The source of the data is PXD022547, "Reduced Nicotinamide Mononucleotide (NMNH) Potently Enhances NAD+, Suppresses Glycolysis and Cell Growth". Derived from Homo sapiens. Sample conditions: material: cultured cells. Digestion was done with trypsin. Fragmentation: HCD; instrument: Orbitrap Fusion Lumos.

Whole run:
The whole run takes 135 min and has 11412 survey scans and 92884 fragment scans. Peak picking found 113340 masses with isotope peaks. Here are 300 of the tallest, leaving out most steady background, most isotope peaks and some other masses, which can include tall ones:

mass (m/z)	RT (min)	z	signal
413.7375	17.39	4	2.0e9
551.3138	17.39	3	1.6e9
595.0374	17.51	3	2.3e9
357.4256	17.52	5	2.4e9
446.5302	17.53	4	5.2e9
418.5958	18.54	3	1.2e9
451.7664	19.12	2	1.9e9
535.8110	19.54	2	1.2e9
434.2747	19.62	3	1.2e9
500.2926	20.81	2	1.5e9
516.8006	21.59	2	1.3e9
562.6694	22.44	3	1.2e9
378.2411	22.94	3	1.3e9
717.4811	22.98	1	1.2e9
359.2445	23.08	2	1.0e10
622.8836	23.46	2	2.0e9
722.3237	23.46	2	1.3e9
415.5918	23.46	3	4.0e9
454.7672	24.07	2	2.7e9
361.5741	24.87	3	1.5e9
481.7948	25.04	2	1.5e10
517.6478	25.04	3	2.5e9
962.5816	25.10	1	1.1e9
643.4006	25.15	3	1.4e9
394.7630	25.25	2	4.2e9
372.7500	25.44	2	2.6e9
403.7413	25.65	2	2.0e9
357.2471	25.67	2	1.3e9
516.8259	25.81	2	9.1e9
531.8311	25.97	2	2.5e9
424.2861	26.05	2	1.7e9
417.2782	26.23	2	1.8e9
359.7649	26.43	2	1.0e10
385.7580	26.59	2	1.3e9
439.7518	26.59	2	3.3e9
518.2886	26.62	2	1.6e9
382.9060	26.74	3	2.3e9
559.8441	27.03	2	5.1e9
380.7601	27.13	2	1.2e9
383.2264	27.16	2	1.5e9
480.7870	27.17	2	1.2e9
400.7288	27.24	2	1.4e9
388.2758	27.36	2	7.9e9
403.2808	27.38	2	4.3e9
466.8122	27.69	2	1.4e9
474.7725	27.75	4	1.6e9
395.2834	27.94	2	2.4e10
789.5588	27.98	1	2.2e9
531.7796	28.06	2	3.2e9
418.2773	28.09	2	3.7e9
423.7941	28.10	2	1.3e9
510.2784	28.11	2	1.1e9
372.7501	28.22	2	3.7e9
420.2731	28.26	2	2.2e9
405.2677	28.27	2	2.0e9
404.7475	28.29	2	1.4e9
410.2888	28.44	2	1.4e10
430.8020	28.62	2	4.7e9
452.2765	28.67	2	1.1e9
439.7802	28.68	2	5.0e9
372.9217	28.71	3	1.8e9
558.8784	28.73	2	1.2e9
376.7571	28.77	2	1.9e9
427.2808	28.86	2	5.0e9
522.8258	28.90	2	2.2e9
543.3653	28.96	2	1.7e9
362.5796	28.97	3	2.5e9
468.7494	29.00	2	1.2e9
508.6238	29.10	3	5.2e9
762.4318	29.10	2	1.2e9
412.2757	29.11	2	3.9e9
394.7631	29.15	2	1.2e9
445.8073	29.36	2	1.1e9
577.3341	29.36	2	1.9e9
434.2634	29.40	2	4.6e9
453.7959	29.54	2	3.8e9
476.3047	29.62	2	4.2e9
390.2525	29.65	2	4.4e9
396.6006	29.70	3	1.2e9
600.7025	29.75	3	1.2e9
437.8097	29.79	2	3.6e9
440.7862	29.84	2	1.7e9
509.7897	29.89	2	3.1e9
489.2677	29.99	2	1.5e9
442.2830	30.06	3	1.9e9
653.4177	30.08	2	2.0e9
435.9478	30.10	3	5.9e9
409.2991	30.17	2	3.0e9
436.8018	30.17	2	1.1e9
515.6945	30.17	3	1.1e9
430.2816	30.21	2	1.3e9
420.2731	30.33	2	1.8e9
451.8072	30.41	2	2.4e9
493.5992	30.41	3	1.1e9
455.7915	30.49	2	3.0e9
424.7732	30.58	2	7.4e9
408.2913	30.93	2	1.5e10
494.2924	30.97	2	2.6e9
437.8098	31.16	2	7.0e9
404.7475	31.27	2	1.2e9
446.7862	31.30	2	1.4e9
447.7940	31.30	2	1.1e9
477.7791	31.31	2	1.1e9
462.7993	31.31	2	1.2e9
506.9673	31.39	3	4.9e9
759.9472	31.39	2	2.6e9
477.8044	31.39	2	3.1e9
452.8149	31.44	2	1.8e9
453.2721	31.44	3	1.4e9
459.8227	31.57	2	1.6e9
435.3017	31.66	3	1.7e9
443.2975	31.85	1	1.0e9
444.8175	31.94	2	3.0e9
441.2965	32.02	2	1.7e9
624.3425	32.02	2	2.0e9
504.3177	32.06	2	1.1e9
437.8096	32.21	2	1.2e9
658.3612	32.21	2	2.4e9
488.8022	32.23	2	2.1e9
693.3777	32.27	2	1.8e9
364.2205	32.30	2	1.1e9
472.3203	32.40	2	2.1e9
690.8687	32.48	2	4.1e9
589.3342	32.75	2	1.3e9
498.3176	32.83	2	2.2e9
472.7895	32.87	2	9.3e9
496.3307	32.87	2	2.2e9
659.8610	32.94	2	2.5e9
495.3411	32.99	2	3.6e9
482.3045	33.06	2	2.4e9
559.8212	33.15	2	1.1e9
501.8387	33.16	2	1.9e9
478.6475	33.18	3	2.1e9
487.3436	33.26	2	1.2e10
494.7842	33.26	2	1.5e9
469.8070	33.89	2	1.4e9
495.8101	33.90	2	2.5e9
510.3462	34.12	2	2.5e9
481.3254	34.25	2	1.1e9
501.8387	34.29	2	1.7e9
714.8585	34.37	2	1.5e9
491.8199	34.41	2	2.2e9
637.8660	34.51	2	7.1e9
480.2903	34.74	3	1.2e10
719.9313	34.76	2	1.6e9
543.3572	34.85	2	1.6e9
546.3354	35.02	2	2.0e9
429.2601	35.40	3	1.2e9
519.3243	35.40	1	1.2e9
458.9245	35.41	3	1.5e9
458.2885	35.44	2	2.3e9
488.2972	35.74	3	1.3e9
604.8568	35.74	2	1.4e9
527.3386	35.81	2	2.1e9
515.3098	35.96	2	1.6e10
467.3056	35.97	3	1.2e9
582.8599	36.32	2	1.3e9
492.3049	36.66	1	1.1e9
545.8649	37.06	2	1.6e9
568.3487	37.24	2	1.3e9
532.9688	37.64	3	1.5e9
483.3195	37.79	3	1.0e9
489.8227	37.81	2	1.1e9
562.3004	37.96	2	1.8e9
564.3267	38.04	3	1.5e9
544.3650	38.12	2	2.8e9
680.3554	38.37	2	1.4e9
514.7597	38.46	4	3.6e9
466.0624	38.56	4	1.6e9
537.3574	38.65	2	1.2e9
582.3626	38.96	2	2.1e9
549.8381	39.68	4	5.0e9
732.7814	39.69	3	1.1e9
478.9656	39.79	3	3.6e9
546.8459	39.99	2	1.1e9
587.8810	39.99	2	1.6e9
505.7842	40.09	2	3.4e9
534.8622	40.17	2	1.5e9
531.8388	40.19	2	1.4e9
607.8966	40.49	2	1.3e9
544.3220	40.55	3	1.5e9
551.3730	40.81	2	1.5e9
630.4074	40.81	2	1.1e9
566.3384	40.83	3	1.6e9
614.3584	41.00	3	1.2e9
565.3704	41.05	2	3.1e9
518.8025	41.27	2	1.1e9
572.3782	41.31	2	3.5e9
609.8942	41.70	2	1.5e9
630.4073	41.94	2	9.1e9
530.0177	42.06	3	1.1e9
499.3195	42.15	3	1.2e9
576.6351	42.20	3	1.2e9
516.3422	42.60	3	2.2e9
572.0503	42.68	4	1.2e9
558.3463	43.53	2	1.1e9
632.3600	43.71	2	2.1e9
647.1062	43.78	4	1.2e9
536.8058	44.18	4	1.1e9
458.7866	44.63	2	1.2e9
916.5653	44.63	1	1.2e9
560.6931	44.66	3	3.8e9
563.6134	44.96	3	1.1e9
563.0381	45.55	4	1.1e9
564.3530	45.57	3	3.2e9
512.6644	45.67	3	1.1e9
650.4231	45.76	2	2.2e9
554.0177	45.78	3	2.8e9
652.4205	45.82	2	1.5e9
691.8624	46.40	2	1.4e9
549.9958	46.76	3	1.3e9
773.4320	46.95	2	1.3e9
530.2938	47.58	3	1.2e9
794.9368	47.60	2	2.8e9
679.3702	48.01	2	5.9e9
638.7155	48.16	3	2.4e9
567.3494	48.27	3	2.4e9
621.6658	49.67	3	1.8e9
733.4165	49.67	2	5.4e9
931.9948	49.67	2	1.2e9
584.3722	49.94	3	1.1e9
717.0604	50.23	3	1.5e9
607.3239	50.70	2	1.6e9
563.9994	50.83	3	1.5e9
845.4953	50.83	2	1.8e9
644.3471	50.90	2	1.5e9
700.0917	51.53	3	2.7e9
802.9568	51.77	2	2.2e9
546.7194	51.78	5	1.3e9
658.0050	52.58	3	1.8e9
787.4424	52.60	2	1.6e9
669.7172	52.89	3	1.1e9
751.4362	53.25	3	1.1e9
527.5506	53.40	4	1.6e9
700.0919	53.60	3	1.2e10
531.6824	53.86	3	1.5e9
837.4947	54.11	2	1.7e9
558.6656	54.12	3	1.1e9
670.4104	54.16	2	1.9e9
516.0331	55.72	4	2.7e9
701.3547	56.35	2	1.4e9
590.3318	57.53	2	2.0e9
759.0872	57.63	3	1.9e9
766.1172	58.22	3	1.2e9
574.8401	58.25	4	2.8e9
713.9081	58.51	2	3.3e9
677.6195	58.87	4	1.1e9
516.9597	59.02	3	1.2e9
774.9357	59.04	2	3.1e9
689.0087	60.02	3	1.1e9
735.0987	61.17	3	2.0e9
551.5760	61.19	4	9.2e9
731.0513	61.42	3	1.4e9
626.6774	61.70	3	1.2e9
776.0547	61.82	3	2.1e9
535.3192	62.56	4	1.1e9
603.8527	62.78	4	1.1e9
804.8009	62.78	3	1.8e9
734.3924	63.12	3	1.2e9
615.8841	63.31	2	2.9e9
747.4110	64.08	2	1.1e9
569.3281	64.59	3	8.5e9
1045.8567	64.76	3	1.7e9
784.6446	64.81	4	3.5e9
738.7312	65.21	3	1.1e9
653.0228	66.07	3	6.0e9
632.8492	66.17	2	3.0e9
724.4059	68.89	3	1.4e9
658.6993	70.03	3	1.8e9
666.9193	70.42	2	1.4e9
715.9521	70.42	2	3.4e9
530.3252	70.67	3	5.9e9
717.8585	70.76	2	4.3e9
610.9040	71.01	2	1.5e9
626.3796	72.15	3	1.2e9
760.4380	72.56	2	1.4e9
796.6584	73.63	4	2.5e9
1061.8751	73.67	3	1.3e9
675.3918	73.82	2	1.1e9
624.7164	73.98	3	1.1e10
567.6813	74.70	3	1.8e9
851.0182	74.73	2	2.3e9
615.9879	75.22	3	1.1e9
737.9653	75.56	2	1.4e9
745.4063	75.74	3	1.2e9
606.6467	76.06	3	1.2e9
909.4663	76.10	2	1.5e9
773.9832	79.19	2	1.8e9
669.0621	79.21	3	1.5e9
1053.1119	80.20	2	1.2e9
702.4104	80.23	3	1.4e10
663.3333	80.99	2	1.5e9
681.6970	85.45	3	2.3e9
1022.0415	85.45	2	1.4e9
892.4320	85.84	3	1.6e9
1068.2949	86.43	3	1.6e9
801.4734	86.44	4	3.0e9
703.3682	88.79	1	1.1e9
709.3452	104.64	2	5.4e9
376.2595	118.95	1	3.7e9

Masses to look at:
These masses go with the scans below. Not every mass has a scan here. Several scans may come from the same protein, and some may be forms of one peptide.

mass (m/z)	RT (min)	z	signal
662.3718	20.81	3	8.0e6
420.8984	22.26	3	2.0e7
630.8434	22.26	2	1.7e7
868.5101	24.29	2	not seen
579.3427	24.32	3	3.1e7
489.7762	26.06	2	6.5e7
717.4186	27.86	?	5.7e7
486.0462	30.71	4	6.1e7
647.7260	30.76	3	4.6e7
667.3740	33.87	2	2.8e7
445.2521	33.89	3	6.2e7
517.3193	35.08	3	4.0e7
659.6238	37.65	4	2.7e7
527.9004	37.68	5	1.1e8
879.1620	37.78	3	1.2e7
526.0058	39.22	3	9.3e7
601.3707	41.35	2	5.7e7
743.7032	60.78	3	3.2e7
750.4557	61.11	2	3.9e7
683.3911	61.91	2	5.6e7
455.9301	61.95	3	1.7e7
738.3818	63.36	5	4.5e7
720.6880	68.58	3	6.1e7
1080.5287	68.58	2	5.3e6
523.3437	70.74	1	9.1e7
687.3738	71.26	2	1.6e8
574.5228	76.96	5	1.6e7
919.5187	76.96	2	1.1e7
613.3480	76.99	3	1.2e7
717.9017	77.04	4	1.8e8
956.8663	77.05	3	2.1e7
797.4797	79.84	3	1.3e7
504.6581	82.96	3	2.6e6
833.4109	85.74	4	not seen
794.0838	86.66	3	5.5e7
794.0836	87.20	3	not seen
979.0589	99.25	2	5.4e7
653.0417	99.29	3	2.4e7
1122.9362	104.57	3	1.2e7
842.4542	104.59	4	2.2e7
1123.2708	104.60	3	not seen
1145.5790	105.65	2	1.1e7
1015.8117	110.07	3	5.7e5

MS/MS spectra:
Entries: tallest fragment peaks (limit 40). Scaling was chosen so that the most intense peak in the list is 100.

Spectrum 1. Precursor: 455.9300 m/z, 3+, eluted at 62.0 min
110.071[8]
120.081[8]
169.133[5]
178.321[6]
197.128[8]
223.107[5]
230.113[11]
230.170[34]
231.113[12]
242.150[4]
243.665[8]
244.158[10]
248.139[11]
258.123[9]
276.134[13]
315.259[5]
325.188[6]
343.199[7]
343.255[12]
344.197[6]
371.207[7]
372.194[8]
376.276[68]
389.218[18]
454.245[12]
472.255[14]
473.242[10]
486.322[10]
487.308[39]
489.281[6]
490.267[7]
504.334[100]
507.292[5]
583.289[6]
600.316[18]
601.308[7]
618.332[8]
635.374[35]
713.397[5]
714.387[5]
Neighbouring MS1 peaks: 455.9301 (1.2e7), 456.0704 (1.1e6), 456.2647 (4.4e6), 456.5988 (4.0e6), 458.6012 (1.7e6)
Assigned peaks:
immonium F	120.081
int TQ	230.113
cleaved tag	230.170
int QL	242.150
y2-NH3^2+	244.158
a2	248.139
b2-H2O	258.123
b2	276.134
int LTQ-H2O	325.188
int LTQ	343.199
b3-H2O	371.207
b3-NH3	372.194
y1	376.276
b3	389.218
b4-H2O	472.255
b4-NH3	473.242
y2-H2O	486.322
y2-NH3	487.308
y6^2+	489.281
b4	490.267
y2	504.334
b5-H2O	600.316
y3	635.374
b6-H2O	713.397
b6-NH3	714.387
Best hit: QFLTQLMQK(tmt) [near certain]

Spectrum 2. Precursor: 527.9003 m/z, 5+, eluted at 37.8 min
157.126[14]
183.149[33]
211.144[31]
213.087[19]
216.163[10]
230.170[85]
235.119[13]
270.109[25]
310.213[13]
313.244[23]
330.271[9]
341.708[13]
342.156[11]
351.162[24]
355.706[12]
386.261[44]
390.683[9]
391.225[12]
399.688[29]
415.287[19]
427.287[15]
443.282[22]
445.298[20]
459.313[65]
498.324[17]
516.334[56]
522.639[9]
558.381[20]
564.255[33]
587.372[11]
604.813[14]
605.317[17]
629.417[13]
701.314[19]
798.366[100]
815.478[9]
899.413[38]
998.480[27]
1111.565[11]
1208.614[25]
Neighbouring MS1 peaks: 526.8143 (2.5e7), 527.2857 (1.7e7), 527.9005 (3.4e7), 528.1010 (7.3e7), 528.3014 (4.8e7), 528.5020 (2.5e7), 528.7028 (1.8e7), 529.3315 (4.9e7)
Assigned peaks:
int LP-CO	183.149
int LP	211.144
int PD	213.087
cleaved tag	230.170
int PH	235.119
int GPD	270.109
int PLV	310.213
y5-H2O^2+	342.156
y5^2+	351.162
b5-H2O^2+	355.706
y6-H2O^2+	390.683
b6-H2O^2+	391.225
y6^2+	399.688
int K(tmt)G	415.287
int SK(tmt)-H2O	427.287
int SK(tmt)	445.298
b2	459.313
b3-H2O	498.324
b3	516.334
int SK(tmt)L	558.381
y4	564.255
int AASK(tmt)	587.372
y10^2+	604.813
y10^2+ iso1	605.317
int ASK(tmt)L	629.417
y5	701.314
y6	798.366
y7	899.413
y8	998.480
y9	1111.565
y10	1208.614
Best hit: TK(tmt)GPDAASK(tmt)LPLVTPHTQC(cam)R [very likely]

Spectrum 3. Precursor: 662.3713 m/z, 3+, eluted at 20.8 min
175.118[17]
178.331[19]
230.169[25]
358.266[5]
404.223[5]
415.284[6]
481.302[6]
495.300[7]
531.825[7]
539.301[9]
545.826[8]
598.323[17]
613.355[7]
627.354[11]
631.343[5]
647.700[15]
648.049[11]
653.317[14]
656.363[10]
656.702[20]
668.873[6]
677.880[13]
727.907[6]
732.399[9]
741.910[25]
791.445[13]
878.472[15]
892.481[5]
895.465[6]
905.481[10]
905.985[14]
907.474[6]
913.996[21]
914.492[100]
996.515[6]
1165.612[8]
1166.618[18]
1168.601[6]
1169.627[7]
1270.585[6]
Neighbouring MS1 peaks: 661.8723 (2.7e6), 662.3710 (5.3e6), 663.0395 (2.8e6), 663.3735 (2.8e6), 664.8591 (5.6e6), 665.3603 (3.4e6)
Assigned peaks:
y1	175.118
cleaved tag	230.169
b1	358.266
y3	404.223
b3^2+	415.284
b4^2+	495.300
b5^2+	545.826
b6^2+	627.354
y5	631.343
p-H2O^3+	656.363
p-NH3^3+	656.702
b7-H2O^2+	668.873
b7^2+	677.880
y6	732.399
b8^2+	741.910
b9^2+	791.445
y7	895.465
b11^2+	905.985
y8	996.515
y10	1270.585
Best hit: (tmt)-KK(tmt)NC(cam)TYTQVQTR [likely] or K(tmt)K(tmt)NC(cam)TYTQVQTR [long shot]

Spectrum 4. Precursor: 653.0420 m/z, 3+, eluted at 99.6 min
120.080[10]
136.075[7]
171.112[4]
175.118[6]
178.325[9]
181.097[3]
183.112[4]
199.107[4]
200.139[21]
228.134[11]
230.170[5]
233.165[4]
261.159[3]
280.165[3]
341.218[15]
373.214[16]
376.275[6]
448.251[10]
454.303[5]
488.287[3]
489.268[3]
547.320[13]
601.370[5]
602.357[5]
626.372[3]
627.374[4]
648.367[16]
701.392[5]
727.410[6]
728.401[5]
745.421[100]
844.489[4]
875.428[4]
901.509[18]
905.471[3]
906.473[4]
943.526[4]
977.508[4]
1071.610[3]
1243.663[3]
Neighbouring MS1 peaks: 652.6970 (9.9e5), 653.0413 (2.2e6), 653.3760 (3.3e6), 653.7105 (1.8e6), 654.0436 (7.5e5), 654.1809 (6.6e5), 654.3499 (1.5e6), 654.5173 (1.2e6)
Assigned peaks:
immonium F	120.080
int LG	171.112
y1	175.118
int PT-H2O	181.097
int PT	199.107
a2	200.139
b2	228.134
int LF-CO	233.165
int LF	261.159
b3	341.218
y7^2+	373.214
y4	448.251
b4	454.303
y5	547.320
b5	601.370
y6	648.367
y7-H2O	727.410
y7-NH3	728.401
y7	745.421
y8	844.489
y9	901.509
b9	943.526
y11	1071.610
y13	1243.663
Best hit: NLILFLGDGLGVPTVTATR [near certain]

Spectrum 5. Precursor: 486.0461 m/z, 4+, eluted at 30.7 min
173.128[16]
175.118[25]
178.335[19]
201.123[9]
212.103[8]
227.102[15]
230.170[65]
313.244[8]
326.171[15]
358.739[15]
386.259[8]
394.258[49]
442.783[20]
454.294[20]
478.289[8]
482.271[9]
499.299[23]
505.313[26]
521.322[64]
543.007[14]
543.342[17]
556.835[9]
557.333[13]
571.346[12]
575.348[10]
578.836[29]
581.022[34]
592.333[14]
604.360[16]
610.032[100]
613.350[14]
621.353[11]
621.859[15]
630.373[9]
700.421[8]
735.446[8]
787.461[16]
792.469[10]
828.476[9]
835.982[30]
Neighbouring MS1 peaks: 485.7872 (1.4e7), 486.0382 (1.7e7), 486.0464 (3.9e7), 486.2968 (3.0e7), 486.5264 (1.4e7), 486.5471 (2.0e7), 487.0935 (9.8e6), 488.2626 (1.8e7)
Assigned peaks:
a2	173.128
y1	175.118
b2	201.123
int NP	212.103
cleaved tag	230.170
y4-NH3	482.271
y4	499.299
y9^3+	505.313
y7^2+	521.322
y10^3+	543.007
int AK(tmt)N	543.342
y8^2+	578.836
y11^3+	581.022
y12^3+	610.032
int NLK(tmt)D	700.421
Best hit: ISNLK(tmt)DAK(tmt)NPNLR [near certain]

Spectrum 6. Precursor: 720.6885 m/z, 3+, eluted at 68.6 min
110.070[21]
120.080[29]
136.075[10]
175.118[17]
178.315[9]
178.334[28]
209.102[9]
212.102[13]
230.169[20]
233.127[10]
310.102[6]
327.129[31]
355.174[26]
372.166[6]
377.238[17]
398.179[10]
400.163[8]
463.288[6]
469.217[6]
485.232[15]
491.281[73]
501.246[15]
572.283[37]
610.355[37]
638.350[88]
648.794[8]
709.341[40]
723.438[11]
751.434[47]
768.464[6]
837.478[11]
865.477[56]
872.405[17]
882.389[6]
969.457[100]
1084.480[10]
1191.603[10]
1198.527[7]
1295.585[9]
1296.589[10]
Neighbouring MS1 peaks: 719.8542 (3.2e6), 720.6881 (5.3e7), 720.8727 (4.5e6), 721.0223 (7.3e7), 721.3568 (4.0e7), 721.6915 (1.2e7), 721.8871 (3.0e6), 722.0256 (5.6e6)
Assigned peaks:
immonium H	110.070
immonium F	120.080
immonium Y	136.075
y1	175.118
int HA	209.102
int NP	212.102
cleaved tag	230.169
int PND	327.129
y5^2+	355.174
int YHA	372.166
b1	377.238
int PYH	398.179
a2	463.288
int PYHA	469.217
y7^2+	485.232
b2	491.281
y3	501.246
y4	572.283
a3	610.355
b3	638.350
y5	709.341
a4	723.438
b4	751.434
a5	837.478
b5	865.477
y6	872.405
y7	969.457
y8	1084.480
b8	1191.603
y9	1198.527
y10	1295.585
y10 iso1	1296.589
Best hit: (tmt)-FNFLNPNDPYHAYYR [near certain]

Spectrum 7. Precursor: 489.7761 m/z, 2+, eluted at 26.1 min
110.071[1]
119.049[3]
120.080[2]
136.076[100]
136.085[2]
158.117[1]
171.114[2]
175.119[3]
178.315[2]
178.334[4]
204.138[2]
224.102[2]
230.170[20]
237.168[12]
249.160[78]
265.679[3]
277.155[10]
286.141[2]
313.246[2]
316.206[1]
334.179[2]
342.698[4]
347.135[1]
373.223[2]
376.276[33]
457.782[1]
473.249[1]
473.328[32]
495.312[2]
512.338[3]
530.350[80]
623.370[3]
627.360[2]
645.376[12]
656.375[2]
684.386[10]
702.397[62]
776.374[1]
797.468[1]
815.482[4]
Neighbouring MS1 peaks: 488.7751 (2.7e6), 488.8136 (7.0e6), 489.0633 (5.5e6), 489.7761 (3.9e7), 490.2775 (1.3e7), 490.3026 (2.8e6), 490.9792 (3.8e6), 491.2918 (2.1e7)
Assigned peaks:
immonium Y	136.076
int LG	171.114
cleaved tag	230.170
a2	249.160
b2	277.155
int LGD	286.141
b3	334.179
y5-H2O^2+	342.698
y1	376.276
y2	473.328
y3-H2O	512.338
y3	530.350
y4-H2O	627.360
y4	645.376
y5-H2O	684.386
y5	702.397
y6-H2O	797.468
y6	815.482
Best hit: YLGDGPK(tmt) [near certain]

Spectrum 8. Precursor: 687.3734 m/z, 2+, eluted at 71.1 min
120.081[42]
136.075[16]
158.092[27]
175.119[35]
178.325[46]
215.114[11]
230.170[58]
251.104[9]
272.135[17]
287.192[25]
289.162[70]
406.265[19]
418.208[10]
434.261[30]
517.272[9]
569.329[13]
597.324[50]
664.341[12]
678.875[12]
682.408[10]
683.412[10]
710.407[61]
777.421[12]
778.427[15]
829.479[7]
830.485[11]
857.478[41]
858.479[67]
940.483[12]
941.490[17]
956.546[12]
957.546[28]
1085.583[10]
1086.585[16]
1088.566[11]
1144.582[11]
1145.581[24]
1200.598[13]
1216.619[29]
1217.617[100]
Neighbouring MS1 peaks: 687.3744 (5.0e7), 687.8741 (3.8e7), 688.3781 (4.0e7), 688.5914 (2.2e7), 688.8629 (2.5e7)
Assigned peaks:
immonium F	120.081
immonium Y	136.075
y1-NH3	158.092
y1	175.119
y2-NH3	215.114
cleaved tag	230.170
y3-NH3	272.135
b1	287.192
y3	289.162
a2	406.265
y4	418.208
b2	434.261
y5	517.272
a3	569.329
b3	597.324
y6	664.341
a4	682.408
b4	710.407
y7	777.421
a5	829.479
b5	857.478
y8	940.483
b6	956.546
b7	1085.583
Best hit: (tmt)-GFYLFVEGGR [near certain]

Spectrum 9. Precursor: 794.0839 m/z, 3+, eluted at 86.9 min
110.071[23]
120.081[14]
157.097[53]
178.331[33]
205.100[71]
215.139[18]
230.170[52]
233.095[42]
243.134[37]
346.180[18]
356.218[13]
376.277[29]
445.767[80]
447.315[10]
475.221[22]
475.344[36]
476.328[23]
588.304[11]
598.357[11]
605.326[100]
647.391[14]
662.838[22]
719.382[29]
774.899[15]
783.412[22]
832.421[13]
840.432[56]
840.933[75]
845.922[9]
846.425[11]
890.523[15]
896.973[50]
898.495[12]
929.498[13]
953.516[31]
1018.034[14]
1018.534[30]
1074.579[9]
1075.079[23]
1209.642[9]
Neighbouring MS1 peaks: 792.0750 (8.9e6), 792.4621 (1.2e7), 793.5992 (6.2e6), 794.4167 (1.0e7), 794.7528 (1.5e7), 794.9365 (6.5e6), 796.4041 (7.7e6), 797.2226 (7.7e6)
Assigned peaks:
immonium F	120.081
a2	205.100
int LE-CO	215.139
cleaved tag	230.170
b2	233.095
int LE	243.134
b3	346.180
int LEL	356.218
y1	376.277
y6^2+	445.767
b4	475.221
y2	475.344
b5	588.304
y9^2+	605.326
y4	647.391
y10^2+	662.838
y11^2+	719.382
y12-NH3^2+	774.899
y12^2+	783.412
y13^2+	840.432
y13^2+ iso1	840.933
y6	890.523
y14^2+	896.973
y15^2+	953.516
y16^2+	1018.034
y16^2+ iso1	1018.534
y17^2+	1074.579
y17^2+ iso1	1075.079
y9	1209.642
Best hit: TMLELLNQLDGFDSRGDVK(tmt) [near certain]

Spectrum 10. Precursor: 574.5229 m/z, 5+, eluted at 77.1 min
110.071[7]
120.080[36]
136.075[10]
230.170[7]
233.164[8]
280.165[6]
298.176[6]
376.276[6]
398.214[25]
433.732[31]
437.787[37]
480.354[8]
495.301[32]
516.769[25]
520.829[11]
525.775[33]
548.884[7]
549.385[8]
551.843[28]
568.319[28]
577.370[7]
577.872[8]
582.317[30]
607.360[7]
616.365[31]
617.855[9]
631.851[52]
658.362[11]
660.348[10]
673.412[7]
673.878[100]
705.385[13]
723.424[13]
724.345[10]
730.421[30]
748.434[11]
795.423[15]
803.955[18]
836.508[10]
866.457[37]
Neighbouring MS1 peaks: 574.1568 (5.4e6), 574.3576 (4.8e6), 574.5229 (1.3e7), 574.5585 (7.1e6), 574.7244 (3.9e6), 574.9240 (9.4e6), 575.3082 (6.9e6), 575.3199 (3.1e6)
Assigned peaks:
immonium H	110.071
immonium F	120.080
cleaved tag	230.170
int PSI-H2O	280.165
int PSI	298.176
b5^2+	398.214
b6^2+	433.732
y6^2+	437.787
y7^2+	495.301
b8-H2O^2+	516.769
b8^2+	525.775
y8^2+	551.843
b9^2+	582.317
y9-H2O^2+	607.360
y9^2+	616.365
b10^2+	631.851
b4	658.362
y10^2+	673.878
b11^2+	705.385
y11^2+	730.421
b5	795.423
y12^2+	803.955
b6	866.457
Best hit: (tmt)-VAEEHAPSIVFIDEIDAIGTK(tmt)R [near certain]

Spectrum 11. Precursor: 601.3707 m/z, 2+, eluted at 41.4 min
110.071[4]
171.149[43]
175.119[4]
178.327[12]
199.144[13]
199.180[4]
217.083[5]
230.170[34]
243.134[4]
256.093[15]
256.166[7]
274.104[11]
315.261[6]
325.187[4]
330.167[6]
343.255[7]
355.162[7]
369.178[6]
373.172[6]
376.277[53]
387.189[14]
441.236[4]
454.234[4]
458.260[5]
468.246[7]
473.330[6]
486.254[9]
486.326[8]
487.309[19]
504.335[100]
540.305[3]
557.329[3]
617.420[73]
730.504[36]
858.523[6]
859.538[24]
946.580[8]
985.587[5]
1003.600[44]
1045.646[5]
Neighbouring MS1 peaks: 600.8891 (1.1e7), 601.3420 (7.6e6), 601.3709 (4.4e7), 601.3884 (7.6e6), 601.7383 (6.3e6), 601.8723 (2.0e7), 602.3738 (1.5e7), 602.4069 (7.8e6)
Assigned peaks:
a2	171.149
b2	199.144
int SE	217.083
cleaved tag	230.170
int EL	243.134
int GSE-H2O	256.093
b3	256.166
int GSE	274.104
b4-H2O	325.187
int SEL	330.167
int VGSE	373.172
y1	376.277
int GSEL	387.189
b5-H2O	454.234
y2-H2O	486.326
y2-NH3	487.309
y2	504.335
y3	617.420
y4	730.504
y5	859.538
y6	946.580
y7-H2O	985.587
y7	1003.600
Best hit: VVGSELIQK(tmt) [near certain]

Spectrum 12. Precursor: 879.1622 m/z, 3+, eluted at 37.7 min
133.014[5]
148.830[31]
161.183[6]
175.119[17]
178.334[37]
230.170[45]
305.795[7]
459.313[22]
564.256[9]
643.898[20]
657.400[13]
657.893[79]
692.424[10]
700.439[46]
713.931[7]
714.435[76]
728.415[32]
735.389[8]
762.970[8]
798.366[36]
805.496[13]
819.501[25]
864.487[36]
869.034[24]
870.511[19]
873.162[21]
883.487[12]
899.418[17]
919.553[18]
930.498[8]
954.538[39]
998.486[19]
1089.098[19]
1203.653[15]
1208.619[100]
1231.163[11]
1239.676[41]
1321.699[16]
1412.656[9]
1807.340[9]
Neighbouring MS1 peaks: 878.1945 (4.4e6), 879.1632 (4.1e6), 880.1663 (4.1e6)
The same neutral mass as scan 2, at another charge and at about the same time. Shared peaks include that scan's b2, y4, y6, y7, y8 and y10.
Assigned peaks:
y1	175.119
cleaved tag	230.170
b2	459.313
y4	564.256
b9^2+	657.893
b10^2+	714.435
b5	728.415
b11^2+	762.970
y6	798.366
b12^2+	819.501
b13^2+	869.034
p-H2O^3+	873.162
y7	899.418
b14^2+	919.553
y15^2+	954.538
y8	998.486
y18^2+	1089.098
y10	1208.619
y11	1321.699
Best hit: TK(tmt)GPDAASK(tmt)LPLVTPHTQC(cam)R [near certain]

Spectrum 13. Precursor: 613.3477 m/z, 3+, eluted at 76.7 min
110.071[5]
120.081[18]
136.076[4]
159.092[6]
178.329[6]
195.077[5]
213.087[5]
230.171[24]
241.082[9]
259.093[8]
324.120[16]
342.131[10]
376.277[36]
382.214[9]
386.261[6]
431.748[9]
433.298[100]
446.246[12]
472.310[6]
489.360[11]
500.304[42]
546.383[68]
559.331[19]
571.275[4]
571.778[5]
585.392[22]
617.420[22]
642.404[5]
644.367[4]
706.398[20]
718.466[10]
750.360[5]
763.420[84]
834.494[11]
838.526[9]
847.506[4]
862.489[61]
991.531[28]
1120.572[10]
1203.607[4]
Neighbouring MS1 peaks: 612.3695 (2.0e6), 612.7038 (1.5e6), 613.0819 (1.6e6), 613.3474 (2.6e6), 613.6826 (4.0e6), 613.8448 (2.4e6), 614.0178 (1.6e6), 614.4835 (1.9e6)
Assigned peaks:
immonium F	120.081
cleaved tag	230.171
int EE-H2O	241.082
int EE	259.093
y1	376.277
y2	433.298
b2	446.246
y3	546.383
b3	559.331
y4	617.420
b4	706.398
y5	718.466
b5	763.420
a6	834.494
y6	847.506
b6	862.489
b7	991.531
b8	1120.572
b9-H2O	1203.607
Best hit: (tmt)-TDIFGVEETAIGK(tmt) [near certain]

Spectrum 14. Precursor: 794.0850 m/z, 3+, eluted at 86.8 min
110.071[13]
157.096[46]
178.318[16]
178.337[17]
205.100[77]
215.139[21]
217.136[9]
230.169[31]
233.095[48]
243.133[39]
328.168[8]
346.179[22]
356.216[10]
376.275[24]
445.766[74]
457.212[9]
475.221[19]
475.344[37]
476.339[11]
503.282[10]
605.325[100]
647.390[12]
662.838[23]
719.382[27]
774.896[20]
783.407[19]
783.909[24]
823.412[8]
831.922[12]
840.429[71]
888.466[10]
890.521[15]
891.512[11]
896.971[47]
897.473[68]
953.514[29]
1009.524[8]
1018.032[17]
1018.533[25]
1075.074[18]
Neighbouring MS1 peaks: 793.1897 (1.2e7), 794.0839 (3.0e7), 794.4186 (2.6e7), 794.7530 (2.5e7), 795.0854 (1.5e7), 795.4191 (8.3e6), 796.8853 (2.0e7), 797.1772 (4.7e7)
Same precursor as scan 9 and at about the same time. Recurring here: scan 9's y9^2+, y10^2+, y11^2+, y12^2+, y13^2+, y14^2+, y15^2+ and y16^2+.
Assigned peaks:
a2	205.100
int LE-CO	215.139
cleaved tag	230.169
b2	233.095
int LE	243.133
b3-H2O	328.168
b3	346.179
int LEL	356.216
y1	376.275
y6^2+	445.766
b4-H2O	457.212
b4	475.221
y2	475.344
y7^2+	503.282
y9^2+	605.325
y4	647.390
y10^2+	662.838
y11^2+	719.382
y12-NH3^2+	774.896
y12^2+	783.407
y12^2+ iso1	783.909
y13-NH3^2+	831.922
y13^2+	840.429
y14-NH3^2+	888.466
y6	890.521
y14^2+	896.971
y14^2+ iso1	897.473
y15^2+	953.514
y16-NH3^2+	1009.524
y16^2+	1018.032
y16^2+ iso1	1018.533
Best hit: TMLELLNQLDGFDSRGDVK(tmt) [near certain]

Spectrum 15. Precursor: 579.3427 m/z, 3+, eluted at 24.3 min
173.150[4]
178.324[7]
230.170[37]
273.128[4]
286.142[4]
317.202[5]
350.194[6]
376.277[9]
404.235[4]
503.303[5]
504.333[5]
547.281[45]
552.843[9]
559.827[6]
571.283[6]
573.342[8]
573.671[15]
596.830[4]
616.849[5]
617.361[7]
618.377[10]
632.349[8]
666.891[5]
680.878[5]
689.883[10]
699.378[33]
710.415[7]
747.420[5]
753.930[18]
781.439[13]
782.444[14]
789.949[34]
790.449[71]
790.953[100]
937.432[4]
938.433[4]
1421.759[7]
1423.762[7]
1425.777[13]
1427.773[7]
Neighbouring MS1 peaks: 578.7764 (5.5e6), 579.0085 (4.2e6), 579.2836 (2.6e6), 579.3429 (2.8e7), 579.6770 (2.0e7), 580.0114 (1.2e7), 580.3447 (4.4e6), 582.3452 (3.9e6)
Assigned peaks:
cleaved tag	230.170
b1	317.202
y1	376.277
b2	404.235
b3	503.303
y2	504.333
y5^2+	552.843
b6^2+	559.827
p-H2O^3+	573.342
p-NH3^3+	573.671
b7^2+	616.849
y6^2+	617.361
y3	618.377
b4	632.349
b8^2+	680.878
y8^2+	710.415
y4	747.420
Best hit: (tmt)-SSVEK(tmt)ENQK(tmt) [near certain]

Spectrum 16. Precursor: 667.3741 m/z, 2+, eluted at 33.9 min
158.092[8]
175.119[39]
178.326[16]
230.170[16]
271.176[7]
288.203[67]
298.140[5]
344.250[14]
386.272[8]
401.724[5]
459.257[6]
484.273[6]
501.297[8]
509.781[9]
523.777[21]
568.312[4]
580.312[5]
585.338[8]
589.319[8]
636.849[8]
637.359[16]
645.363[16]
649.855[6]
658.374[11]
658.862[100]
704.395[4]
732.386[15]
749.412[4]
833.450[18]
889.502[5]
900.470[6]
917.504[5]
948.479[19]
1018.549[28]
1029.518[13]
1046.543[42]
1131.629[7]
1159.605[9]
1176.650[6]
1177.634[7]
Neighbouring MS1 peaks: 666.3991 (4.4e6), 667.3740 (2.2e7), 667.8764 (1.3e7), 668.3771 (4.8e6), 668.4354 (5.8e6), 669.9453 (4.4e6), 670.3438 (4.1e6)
Assigned peaks:
y1-NH3	158.092
y1	175.119
cleaved tag	230.170
y2-NH3	271.176
y2	288.203
int PAE	298.140
b1	386.272
b6^2+	459.257
b2-NH3	484.273
b2	501.297
b7^2+	523.777
y5-NH3	568.312
b8^2+	580.312
y5	585.338
p-H2O^2+	658.374
p-NH3^2+	658.862
b4-NH3	732.386
b4	749.412
y7	833.450
b6-NH3	900.470
b6	917.504
y8	948.479
a7	1018.549
b7-NH3	1029.518
b7	1046.543
Best hit: (tmt)-RDFTPAELR [near certain]

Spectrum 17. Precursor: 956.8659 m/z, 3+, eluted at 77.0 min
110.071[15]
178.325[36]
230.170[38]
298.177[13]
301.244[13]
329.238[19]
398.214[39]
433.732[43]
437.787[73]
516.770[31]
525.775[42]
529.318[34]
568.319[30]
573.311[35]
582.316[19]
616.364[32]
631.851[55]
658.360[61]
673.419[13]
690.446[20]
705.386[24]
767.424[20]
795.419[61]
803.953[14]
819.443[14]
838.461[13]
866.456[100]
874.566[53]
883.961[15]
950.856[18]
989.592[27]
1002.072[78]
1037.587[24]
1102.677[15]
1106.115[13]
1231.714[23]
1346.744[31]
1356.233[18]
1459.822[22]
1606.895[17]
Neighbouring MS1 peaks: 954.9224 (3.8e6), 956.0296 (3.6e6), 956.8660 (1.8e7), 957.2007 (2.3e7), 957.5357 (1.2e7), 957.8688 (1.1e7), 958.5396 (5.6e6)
Same neutral mass as scan 10, in a different charge state and at about the same time. The peaks in common include that scan's b6^2+, b8^2+, b9^2+, b10^2+, b11^2+, y6^2+, y9^2+ and y12^2+.
Assigned peaks:
immonium H	110.071
cleaved tag	230.170
int PSI	298.177
a1	301.244
b1	329.238
b5^2+	398.214
b6^2+	433.732
y6^2+	437.787
b8-H2O^2+	516.770
b8^2+	525.775
b3	529.318
b9-H2O^2+	573.311
b9^2+	582.316
y9^2+	616.364
b10^2+	631.851
b4	658.360
y4-NH3	673.419
y4	690.446
b11^2+	705.386
a5	767.424
b5	795.419
y12^2+	803.953
b13^2+	819.443
a6	838.461
b6	866.456
y6	874.566
b14^2+	883.961
p-H2O^3+	950.856
y7	989.592
y16^2+	1002.072
y17^2+	1037.587
y8	1102.677
y18^2+	1106.115
y9	1231.714
y10	1346.744
y11	1459.822
y12	1606.895
Best hit: (tmt)-VAEEHAPSIVFIDEIDAIGTK(tmt)R [near certain]

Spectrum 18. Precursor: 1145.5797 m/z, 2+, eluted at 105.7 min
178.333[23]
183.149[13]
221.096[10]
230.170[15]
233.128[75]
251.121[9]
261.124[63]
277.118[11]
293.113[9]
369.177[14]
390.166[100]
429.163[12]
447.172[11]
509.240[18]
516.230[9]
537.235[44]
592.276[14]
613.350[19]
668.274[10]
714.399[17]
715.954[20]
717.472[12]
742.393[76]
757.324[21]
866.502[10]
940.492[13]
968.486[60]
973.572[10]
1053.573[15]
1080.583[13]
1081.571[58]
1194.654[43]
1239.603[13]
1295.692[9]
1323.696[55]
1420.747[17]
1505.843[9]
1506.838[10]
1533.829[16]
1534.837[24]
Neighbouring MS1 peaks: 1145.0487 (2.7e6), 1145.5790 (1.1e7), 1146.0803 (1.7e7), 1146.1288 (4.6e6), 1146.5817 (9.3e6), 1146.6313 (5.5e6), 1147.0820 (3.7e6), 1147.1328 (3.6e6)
Assigned peaks: nothing assigned
Best hit: unassigned

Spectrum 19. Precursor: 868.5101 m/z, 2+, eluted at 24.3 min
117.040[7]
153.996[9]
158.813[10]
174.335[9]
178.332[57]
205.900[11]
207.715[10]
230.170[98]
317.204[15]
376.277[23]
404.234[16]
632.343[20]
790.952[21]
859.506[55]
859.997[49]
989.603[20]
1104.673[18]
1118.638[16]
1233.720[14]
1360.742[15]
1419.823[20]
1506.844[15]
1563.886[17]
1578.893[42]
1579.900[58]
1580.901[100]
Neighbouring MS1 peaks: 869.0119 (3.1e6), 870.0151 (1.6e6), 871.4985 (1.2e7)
Same neutral mass as scan 15, at another charge and at about the same time. Recurring here: that scan's b1, b2, b4 and y1.
Assigned peaks:
cleaved tag	230.170
b1	317.204
y1	376.277
b2	404.234
b4	632.343
p-H2O^2+	859.506
p-NH3^2+	859.997
b5	989.603
y5	1104.673
b6	1118.638
y6	1233.720
b8	1360.742
y8	1419.823
Best hit: (tmt)-SSVEK(tmt)ENQK(tmt) [near certain]

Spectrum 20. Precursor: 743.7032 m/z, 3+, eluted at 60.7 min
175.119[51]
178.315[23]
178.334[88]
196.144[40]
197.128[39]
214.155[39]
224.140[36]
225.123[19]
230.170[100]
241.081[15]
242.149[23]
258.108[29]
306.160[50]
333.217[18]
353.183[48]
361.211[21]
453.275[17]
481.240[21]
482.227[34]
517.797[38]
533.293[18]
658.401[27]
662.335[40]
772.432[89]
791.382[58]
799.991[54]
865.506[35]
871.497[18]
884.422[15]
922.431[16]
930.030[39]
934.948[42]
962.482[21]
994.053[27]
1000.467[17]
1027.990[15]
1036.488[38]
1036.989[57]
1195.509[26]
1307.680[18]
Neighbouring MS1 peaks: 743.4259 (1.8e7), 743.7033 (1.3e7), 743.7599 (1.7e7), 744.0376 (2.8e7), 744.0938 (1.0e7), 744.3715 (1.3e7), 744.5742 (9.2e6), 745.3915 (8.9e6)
Assigned peaks:
y1	175.119
cleaved tag	230.170
y2	306.160
a1	333.217
b1	361.211
y5^2+	453.275
y6^2+	517.797
b3	533.293
b4	662.335
b5	791.382
y13^2+	884.422
b6	922.431
y14^2+	934.948
b13^2+	962.482
b14^2+	1027.990
b9	1195.509
y9	1307.680
Best hit: (tmt)-MTAEEMASDELK(tmt)EMR [near certain]

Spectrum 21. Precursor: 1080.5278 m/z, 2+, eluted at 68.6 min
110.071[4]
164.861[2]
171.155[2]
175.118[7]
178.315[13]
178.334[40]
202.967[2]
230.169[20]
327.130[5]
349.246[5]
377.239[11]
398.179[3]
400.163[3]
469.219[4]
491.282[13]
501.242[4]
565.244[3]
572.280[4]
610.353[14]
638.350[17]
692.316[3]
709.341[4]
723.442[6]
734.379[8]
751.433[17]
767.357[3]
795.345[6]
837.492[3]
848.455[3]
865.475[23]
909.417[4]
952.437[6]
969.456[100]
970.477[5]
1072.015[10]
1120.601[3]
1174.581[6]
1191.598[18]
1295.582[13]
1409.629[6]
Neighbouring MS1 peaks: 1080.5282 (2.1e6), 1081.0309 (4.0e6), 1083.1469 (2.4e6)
Same neutral mass as scan 6, in a different charge state and at about the same time. Recurring here: scan 6's b5, b8, y1, y3, y4, y5, y7 and y10.
Assigned peaks:
immonium H	110.071
y1	175.118
cleaved tag	230.169
int YY	327.130
a1	349.246
b1	377.239
int PYH	398.179
int PYHA	469.219
b2	491.282
y3	501.242
y4	572.280
a3	610.353
b3	638.350
y5-NH3	692.316
y5	709.341
a4	723.442
b4	751.433
int PYHAYY	795.345
b5-NH3	848.455
b5	865.475
y7-NH3	952.437
y7	969.456
p-NH3^2+	1072.015
b8-NH3	1174.581
b8	1191.598
y10	1295.582
y11	1409.629
Best hit: (tmt)-FNFLNPNDPYHAYYR [near certain]

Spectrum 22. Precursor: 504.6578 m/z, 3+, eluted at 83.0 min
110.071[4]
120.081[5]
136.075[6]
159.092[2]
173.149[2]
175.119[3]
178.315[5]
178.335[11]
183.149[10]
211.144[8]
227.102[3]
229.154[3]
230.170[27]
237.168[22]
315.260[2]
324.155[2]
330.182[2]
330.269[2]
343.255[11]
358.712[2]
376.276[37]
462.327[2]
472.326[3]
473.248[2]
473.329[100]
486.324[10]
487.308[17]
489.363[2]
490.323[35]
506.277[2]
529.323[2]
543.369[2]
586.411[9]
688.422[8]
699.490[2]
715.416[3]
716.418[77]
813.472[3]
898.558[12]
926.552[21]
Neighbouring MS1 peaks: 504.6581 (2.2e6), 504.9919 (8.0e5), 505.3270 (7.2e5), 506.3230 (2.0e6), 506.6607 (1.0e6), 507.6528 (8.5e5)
Assigned peaks:
immonium F	120.081
int PL-CO	183.149
int PL	211.144
int PE	227.102
cleaved tag	230.170
y2^2+	237.168
a1	315.260
int PEP	324.155
b1	343.255
y1	376.276
a2	462.327
y2	473.329
b2	490.323
y3	586.411
a4	688.422
y4	699.490
b4	716.418
b5	813.472
a6	898.558
b6	926.552
Best hit: (tmt)-LFPEPLLPK(tmt) [near certain]

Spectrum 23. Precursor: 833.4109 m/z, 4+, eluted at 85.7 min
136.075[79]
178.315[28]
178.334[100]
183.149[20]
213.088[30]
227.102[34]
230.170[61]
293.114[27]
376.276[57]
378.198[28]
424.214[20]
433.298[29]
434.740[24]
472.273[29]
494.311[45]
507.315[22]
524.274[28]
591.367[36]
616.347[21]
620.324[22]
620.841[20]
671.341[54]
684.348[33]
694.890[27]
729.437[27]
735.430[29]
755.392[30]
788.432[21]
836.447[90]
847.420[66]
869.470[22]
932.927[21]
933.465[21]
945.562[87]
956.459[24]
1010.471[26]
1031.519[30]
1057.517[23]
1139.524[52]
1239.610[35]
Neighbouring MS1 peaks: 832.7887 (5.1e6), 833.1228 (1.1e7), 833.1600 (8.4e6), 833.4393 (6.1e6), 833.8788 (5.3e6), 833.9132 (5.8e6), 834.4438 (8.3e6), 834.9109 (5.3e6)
Assigned peaks:
immonium Y	136.075
cleaved tag	230.170
y1	376.276
y2	433.298
y7^2+	494.311
b2	524.274
b3	671.341
y11^2+	694.890
y14^2+	836.447
b6	956.459
Best hit: (tmt)-YMFPMGTPDPEYPADASQN(deam)GIRLDGK(tmt) picked at isotope +1 [very likely]

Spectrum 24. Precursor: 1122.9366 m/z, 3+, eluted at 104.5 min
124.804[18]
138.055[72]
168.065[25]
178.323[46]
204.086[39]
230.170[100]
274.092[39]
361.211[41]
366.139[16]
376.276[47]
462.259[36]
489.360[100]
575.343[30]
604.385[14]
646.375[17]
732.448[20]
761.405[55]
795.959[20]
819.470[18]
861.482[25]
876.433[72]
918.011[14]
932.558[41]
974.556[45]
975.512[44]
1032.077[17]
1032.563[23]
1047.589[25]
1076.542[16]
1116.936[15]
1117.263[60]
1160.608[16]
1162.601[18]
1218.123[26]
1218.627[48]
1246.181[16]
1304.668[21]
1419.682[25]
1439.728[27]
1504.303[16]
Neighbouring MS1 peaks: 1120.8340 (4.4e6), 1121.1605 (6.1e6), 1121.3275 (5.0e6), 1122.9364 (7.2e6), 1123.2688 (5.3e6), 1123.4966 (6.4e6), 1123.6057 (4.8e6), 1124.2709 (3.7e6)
Assigned peaks:
cleaved tag	230.170
b1	361.211
y1	376.276
b2	462.259
y2	489.360
b3	575.343
y3	604.385
b4	646.375
y5	732.448
b5	761.405
y11^2+	795.959
y6	819.470
y12^2+	861.482
b6	876.433
y13^2+	918.011
y7	932.558
y14^2+	974.556
b7	975.512
y15^2+	1032.077
y8	1047.589
b8	1076.542
p-H2O^3+	1116.936
p-NH3^3+	1117.263
b17^2+	1160.608
y9	1162.601
b18^2+	1218.123
b18^2+ iso1	1218.627
y19^2+	1246.181
b10	1304.668
b11	1419.682
b23^2+	1439.728
Best hit: (tmt)-MTLADDVTLDDLIMAK(tmt)DDLSGADIK(tmt) [near certain]

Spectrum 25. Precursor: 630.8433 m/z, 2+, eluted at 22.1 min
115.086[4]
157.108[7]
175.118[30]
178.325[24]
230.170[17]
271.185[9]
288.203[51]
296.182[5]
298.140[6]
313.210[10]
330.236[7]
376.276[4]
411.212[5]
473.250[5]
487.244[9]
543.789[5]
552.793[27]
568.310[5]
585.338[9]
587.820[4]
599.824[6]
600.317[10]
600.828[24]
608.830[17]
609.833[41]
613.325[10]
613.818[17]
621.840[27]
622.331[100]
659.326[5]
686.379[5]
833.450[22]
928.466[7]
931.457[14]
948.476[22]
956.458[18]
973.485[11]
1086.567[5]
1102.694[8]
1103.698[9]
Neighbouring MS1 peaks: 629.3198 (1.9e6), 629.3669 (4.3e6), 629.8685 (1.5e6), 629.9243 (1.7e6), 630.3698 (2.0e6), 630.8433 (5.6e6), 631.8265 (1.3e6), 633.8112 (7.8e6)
Against scan 16, this peptide measures about 73.06 Da lighter. The peaks in common include that scan's y1, y2, y5, y7 and y8. Moved by the same mass, divided by the ion's charge: that scan's b1 to 313.210 (b2 here), b7 to 973.485 (b8 here), b7^2+ to 487.244 (b8^2+ here), b8^2+ to 543.789 (b9^2+ here).
Assigned peaks:
y1-H2O	157.108
y1	175.118
y2	288.203
b2-NH3	296.182
int PAE	298.140
b2	313.210
b3-NH3	411.212
b8^2+	487.244
b9^2+	543.789
y9^2+	552.793
y5-NH3	568.310
y5	585.338
p-H2O^2+	621.840
p-NH3^2+	622.331
b5-NH3	659.326
y6	686.379
y7	833.450
y8-NH3	931.457
y8	948.476
b8-NH3	956.458
b8	973.485
b9	1086.567
Best hit: RRDFTPAELR [near certain]

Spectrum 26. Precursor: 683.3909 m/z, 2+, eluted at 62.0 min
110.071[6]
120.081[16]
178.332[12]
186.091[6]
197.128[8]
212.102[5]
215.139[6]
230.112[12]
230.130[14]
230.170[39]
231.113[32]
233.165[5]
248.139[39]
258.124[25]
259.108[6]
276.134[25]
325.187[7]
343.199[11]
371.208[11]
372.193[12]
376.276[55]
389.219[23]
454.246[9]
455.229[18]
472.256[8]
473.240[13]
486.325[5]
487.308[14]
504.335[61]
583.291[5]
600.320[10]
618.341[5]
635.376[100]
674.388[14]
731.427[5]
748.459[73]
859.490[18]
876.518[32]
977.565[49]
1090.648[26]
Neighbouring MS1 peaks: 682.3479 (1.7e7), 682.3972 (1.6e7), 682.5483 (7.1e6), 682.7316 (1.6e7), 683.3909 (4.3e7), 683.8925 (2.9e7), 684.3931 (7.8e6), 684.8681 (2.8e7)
Same neutral mass as scan 1, at another charge and at about the same time. Shared peaks include that scan's b2, b3, y1, y2 and y3.
Assigned peaks:
immonium F	120.081
int LT-H2O	197.128
int TQ-H2O	212.102
int LT	215.139
int TQ	230.112
cleaved tag	230.170
a2	248.139
b2-H2O	258.124
b2-NH3	259.108
b2	276.134
int LTQ-H2O	325.187
int LTQ	343.199
b3-H2O	371.208
b3-NH3	372.193
y1	376.276
b3	389.219
b4-H2O	472.256
b4-NH3	473.240
y2-H2O	486.325
y2-NH3	487.308
y2	504.335
b5-H2O	600.320
y3	635.376
p-H2O^2+	674.388
y4-NH3	731.427
y4	748.459
y5-NH3	859.490
y5	876.518
y6	977.565
y7	1090.648
Best hit: QFLTQLMQK(tmt) [near certain]

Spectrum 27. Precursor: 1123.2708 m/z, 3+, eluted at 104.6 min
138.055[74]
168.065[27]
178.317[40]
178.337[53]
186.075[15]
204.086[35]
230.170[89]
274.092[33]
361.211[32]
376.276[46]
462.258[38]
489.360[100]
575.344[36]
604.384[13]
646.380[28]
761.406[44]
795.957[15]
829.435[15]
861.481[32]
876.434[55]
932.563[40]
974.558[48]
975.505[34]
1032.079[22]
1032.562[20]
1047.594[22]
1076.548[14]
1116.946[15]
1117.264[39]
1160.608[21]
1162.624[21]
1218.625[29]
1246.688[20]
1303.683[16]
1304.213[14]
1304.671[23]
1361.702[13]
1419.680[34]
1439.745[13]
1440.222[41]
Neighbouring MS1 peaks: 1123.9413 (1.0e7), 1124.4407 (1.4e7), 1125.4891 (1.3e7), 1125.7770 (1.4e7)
Assigned peaks:
cleaved tag	230.170
b1	361.211
y1	376.276
b2	462.258
y2	489.360
b3	575.344
y3	604.384
b4	646.380
b5	761.406
y11^2+	795.957
y12^2+	861.481
b6	876.434
y7	932.563
y14^2+	974.558
b7	975.505
y15^2+	1032.079
y8	1047.594
b8	1076.548
p-H2O^3+	1116.946
p-NH3^3+	1117.264
b17^2+	1160.608
y9	1162.624
b10	1304.671
b11	1419.680
b23^2+	1439.745
Best hit: (tmt)-MTLADDVTLDDLIMAK(tmt)DDLSGADIK(tmt) picked at isotope +1 [near certain]

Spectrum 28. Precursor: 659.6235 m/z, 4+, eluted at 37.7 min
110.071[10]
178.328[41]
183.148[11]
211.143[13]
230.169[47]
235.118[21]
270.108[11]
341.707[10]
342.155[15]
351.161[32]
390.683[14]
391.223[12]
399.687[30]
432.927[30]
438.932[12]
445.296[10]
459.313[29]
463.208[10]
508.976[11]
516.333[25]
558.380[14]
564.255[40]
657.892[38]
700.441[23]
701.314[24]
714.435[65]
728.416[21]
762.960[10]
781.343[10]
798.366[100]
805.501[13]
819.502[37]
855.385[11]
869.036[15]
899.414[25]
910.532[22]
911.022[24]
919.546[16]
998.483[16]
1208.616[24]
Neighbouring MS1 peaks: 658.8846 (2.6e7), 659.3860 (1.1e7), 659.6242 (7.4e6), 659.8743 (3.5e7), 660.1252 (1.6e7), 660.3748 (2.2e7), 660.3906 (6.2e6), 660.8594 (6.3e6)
The same neutral mass as scan 12, at another charge and at about the same time. Recurring here: that scan's b11^2+, b12^2+, b13^2+, y4, y6, y7, y8 and y10.
Assigned peaks:
immonium H	110.071
int LP-CO	183.148
int LP	211.143
cleaved tag	230.169
int PH	235.118
int GPD	270.108
y5-H2O^2+	342.155
y5^2+	351.161
y6-H2O^2+	390.683
b6-H2O^2+	391.223
y6^2+	399.687
b9^3+	438.932
int SK(tmt)	445.296
b2	459.313
y3	463.208
b11^3+	508.976
b3	516.333
int SK(tmt)L	558.380
y4	564.255
b9^2+	657.892
y5	701.314
b10^2+	714.435
b5	728.416
b11^2+	762.960
y6-NH3	781.343
y6	798.366
b12^2+	819.502
b13^2+	869.036
y7	899.414
y8	998.483
y10	1208.616
Best hit: TK(tmt)GPDAASK(tmt)LPLVTPHTQC(cam)R [near certain]

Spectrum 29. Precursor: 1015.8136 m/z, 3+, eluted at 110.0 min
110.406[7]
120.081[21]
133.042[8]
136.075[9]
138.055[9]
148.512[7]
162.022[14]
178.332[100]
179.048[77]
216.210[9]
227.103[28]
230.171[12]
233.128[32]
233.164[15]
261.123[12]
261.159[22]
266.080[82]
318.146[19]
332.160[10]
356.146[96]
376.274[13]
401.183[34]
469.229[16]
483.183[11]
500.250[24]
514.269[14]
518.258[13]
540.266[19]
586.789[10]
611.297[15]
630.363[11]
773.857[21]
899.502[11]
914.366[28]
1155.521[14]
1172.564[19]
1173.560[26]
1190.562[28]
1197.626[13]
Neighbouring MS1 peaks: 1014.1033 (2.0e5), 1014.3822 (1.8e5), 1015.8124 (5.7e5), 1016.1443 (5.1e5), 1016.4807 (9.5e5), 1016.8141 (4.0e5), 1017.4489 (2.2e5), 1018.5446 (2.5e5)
Assigned peaks: nothing assigned
Best hit: no reliable match

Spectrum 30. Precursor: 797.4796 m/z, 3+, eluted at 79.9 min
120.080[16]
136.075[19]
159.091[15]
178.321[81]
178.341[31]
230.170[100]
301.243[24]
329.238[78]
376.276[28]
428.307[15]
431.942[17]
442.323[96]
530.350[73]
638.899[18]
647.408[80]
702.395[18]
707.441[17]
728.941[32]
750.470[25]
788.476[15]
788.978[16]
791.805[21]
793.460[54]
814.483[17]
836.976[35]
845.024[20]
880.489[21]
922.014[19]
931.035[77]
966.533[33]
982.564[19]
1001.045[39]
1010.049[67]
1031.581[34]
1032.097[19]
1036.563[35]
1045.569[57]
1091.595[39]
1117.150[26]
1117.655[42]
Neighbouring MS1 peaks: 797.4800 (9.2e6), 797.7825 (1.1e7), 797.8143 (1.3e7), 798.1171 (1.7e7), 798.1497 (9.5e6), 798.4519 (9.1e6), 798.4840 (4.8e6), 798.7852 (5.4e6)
Compared with scan 7, this peptide measures about 1411.88 Da heavier. Shared peaks include scan 7's y1, y3 and y5.
Assigned peaks:
immonium Y	136.075
cleaved tag	230.170
a1	301.243
b1	329.238
y1	376.276
b2	428.307
y3	530.350
y5	702.395
b10^2+	788.476
y10^2+	788.978
p-NH3^3+	791.805
b6	814.483
b11^2+	845.024
b13^2+	931.035
y15^2+	1031.581
Best hit: (tmt)-VVGSELIQK(tmt)YLGDGPK(tmt) [very likely]

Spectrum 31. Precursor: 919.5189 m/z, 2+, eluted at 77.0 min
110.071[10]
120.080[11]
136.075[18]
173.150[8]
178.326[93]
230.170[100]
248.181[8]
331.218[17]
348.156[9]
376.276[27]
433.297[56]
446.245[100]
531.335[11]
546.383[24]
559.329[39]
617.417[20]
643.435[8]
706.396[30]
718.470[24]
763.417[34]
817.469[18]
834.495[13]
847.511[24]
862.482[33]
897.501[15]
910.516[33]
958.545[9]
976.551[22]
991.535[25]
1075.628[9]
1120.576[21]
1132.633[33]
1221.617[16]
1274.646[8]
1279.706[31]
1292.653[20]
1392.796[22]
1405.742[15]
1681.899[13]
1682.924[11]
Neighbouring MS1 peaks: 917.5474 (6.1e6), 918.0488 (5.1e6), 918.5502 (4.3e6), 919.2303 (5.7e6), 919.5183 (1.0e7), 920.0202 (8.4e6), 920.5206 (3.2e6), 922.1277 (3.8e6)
Same neutral mass as scan 13, at another charge and at about the same time. Recurring here: that scan's b7, b8, y1, y2, y3, y4, y5 and y6.
Assigned peaks:
immonium F	120.080
cleaved tag	230.170
b1	331.218
y1	376.276
y2	433.297
b2	446.245
a3	531.335
y3	546.383
b3	559.329
y4	617.417
b4	706.396
y5	718.470
b5	763.417
a6	834.495
y6	847.511
b6	862.482
p-H2O^2+	910.516
y7-H2O	958.545
y7	976.551
b7	991.535
y8	1075.628
b8	1120.576
y9	1132.633
b9	1221.617
b10-H2O	1274.646
y10	1279.706
b10	1292.653
y11	1392.796
b11	1405.742
Best hit: (tmt)-TDIFGVEETAIGK(tmt) [near certain]

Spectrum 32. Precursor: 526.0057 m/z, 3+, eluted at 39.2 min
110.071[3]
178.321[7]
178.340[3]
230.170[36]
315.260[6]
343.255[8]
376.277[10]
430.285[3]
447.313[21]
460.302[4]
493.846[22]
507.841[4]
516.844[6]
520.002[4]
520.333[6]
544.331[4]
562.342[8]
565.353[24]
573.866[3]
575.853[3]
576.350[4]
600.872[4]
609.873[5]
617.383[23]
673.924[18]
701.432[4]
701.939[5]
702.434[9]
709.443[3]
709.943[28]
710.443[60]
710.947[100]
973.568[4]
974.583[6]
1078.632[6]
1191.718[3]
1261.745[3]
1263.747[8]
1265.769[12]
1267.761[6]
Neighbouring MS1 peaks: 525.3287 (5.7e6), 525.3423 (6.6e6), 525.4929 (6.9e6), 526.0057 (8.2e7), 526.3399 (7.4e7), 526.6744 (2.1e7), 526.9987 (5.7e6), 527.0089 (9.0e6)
Assigned peaks:
cleaved tag	230.170
a1	315.260
b1	343.255
y1	376.277
b2	430.285
y2	447.313
y4^2+	460.302
b5^2+	507.841
y5^2+	516.844
p-H2O^3+	520.002
p-NH3^3+	520.333
b3	544.331
y3	562.342
b6^2+	565.353
y6^2+	573.866
b7^2+	600.872
y7^2+	617.383
Best hit: (tmt)-ISNLK(tmt)DAK(tmt) [near certain]

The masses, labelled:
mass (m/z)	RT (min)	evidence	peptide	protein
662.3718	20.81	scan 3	(tmt)-KK(tmt)NC(cam)TYTQVQTR (site uncertain)	TCEA1 (or a close relative)
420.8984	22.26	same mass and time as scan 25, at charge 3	RRDFTPAELR	PGRMC1
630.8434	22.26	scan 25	RRDFTPAELR	PGRMC1
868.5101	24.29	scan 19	(tmt)-SSVEK(tmt)ENQK(tmt)	PPIG
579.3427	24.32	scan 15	(tmt)-SSVEK(tmt)ENQK(tmt)	PPIG
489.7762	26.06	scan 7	YLGDGPK(tmt)	PSMC1
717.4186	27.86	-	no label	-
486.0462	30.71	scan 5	ISNLK(tmt)DAK(tmt)NPNLR	TCEA1
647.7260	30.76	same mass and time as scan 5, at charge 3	ISNLK(tmt)DAK(tmt)NPNLR	TCEA1
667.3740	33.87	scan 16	(tmt)-RDFTPAELR	PGRMC1
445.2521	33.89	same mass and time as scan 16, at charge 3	(tmt)-RDFTPAELR	PGRMC1
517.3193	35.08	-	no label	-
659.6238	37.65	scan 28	TK(tmt)GPDAASK(tmt)LPLVTPHTQC(cam)R	PSMC1
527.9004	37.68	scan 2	TK(tmt)GPDAASK(tmt)LPLVTPHTQC(cam)R	PSMC1
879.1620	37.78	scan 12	TK(tmt)GPDAASK(tmt)LPLVTPHTQC(cam)R	PSMC1
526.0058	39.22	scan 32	(tmt)-ISNLK(tmt)DAK(tmt)	TCEA1 (or a close relative)
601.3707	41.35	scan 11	VVGSELIQK(tmt)	PSMC1
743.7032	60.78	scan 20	(tmt)-MTAEEMASDELK(tmt)EMR	TCEA1
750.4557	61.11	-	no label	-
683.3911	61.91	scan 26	QFLTQLMQK(tmt)	SF3A1
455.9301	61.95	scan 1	QFLTQLMQK(tmt)	SF3A1
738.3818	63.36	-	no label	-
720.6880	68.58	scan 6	(tmt)-FNFLNPNDPYHAYYR	SF3A1
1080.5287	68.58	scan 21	(tmt)-FNFLNPNDPYHAYYR	SF3A1
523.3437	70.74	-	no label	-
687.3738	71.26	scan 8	(tmt)-GFYLFVEGGR	ALPI
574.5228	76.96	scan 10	(tmt)-VAEEHAPSIVFIDEIDAIGTK(tmt)R	PSMC1
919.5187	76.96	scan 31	(tmt)-TDIFGVEETAIGK(tmt)	SF3A1
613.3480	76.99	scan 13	(tmt)-TDIFGVEETAIGK(tmt)	SF3A1
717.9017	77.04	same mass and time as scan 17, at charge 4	(tmt)-VAEEHAPSIVFIDEIDAIGTK(tmt)R	PSMC1
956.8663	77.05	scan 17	(tmt)-VAEEHAPSIVFIDEIDAIGTK(tmt)R	PSMC1
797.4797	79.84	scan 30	(tmt)-VVGSELIQK(tmt)YLGDGPK(tmt)	PSMC1
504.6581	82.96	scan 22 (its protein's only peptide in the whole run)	(tmt)-LFPEPLLPK(tmt)	MICAL3 (rests on one peptide)
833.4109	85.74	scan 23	(tmt)-YMFPMGTPDPEYPADASQN(deam)GIRLDGK(tmt) picked at isotope +1	ALPI
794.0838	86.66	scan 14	TMLELLNQLDGFDSRGDVK(tmt)	PSMC1
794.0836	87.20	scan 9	TMLELLNQLDGFDSRGDVK(tmt)	PSMC1
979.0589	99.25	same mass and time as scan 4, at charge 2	NLILFLGDGLGVPTVTATR	ALPI
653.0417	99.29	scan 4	NLILFLGDGLGVPTVTATR	ALPI
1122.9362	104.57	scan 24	(tmt)-MTLADDVTLDDLIMAK(tmt)DDLSGADIK(tmt)	PSMC1
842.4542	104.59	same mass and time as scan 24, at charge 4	(tmt)-MTLADDVTLDDLIMAK(tmt)DDLSGADIK(tmt)	PSMC1
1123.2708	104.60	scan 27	(tmt)-MTLADDVTLDDLIMAK(tmt)DDLSGADIK(tmt) picked at isotope +1	PSMC1
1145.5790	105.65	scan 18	no label	-
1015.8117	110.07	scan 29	no label	-

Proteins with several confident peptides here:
- Scans 1, 6, 13, 21, 26 and 31: 3 peptides of Splicing factor 3A subunit 1 (SF3A1, Q15459). These scans cover residues 81-95, 180-188 and 474-486 of its 793 residues.
- Scans 2, 7, 9, 10, 11, 12, 14, 17, 24, 27, 28 and 30: 7 peptides of 26S proteasome regulatory subunit 4 (PSMC1, P62191). These scans cover residues 40-59, 250-265, 273-294, 308-326 and 372-396 of its 440 residues.
- Scans 3, 5, 20 and 32: 4 peptides of Transcription elongation factor A protein 1 (TCEA1, P23193). These scans cover residues 195-207, 223-237 and 268-279 of its 301 residues. 2 of the peptides could also come from a close relative.
- Scans 4, 8 and 23: 3 peptides of Intestinal-type alkaline phosphatase (ALPI, P09923). These scans cover residues 54-72, 225-250 and 324-333 of its 528 residues.
- Scans 16 and 25: 2 peptides of Membrane-associated progesterone receptor component 1 (PGRMC1, O00264). These scans cover residues 70-79 of its 195 residues.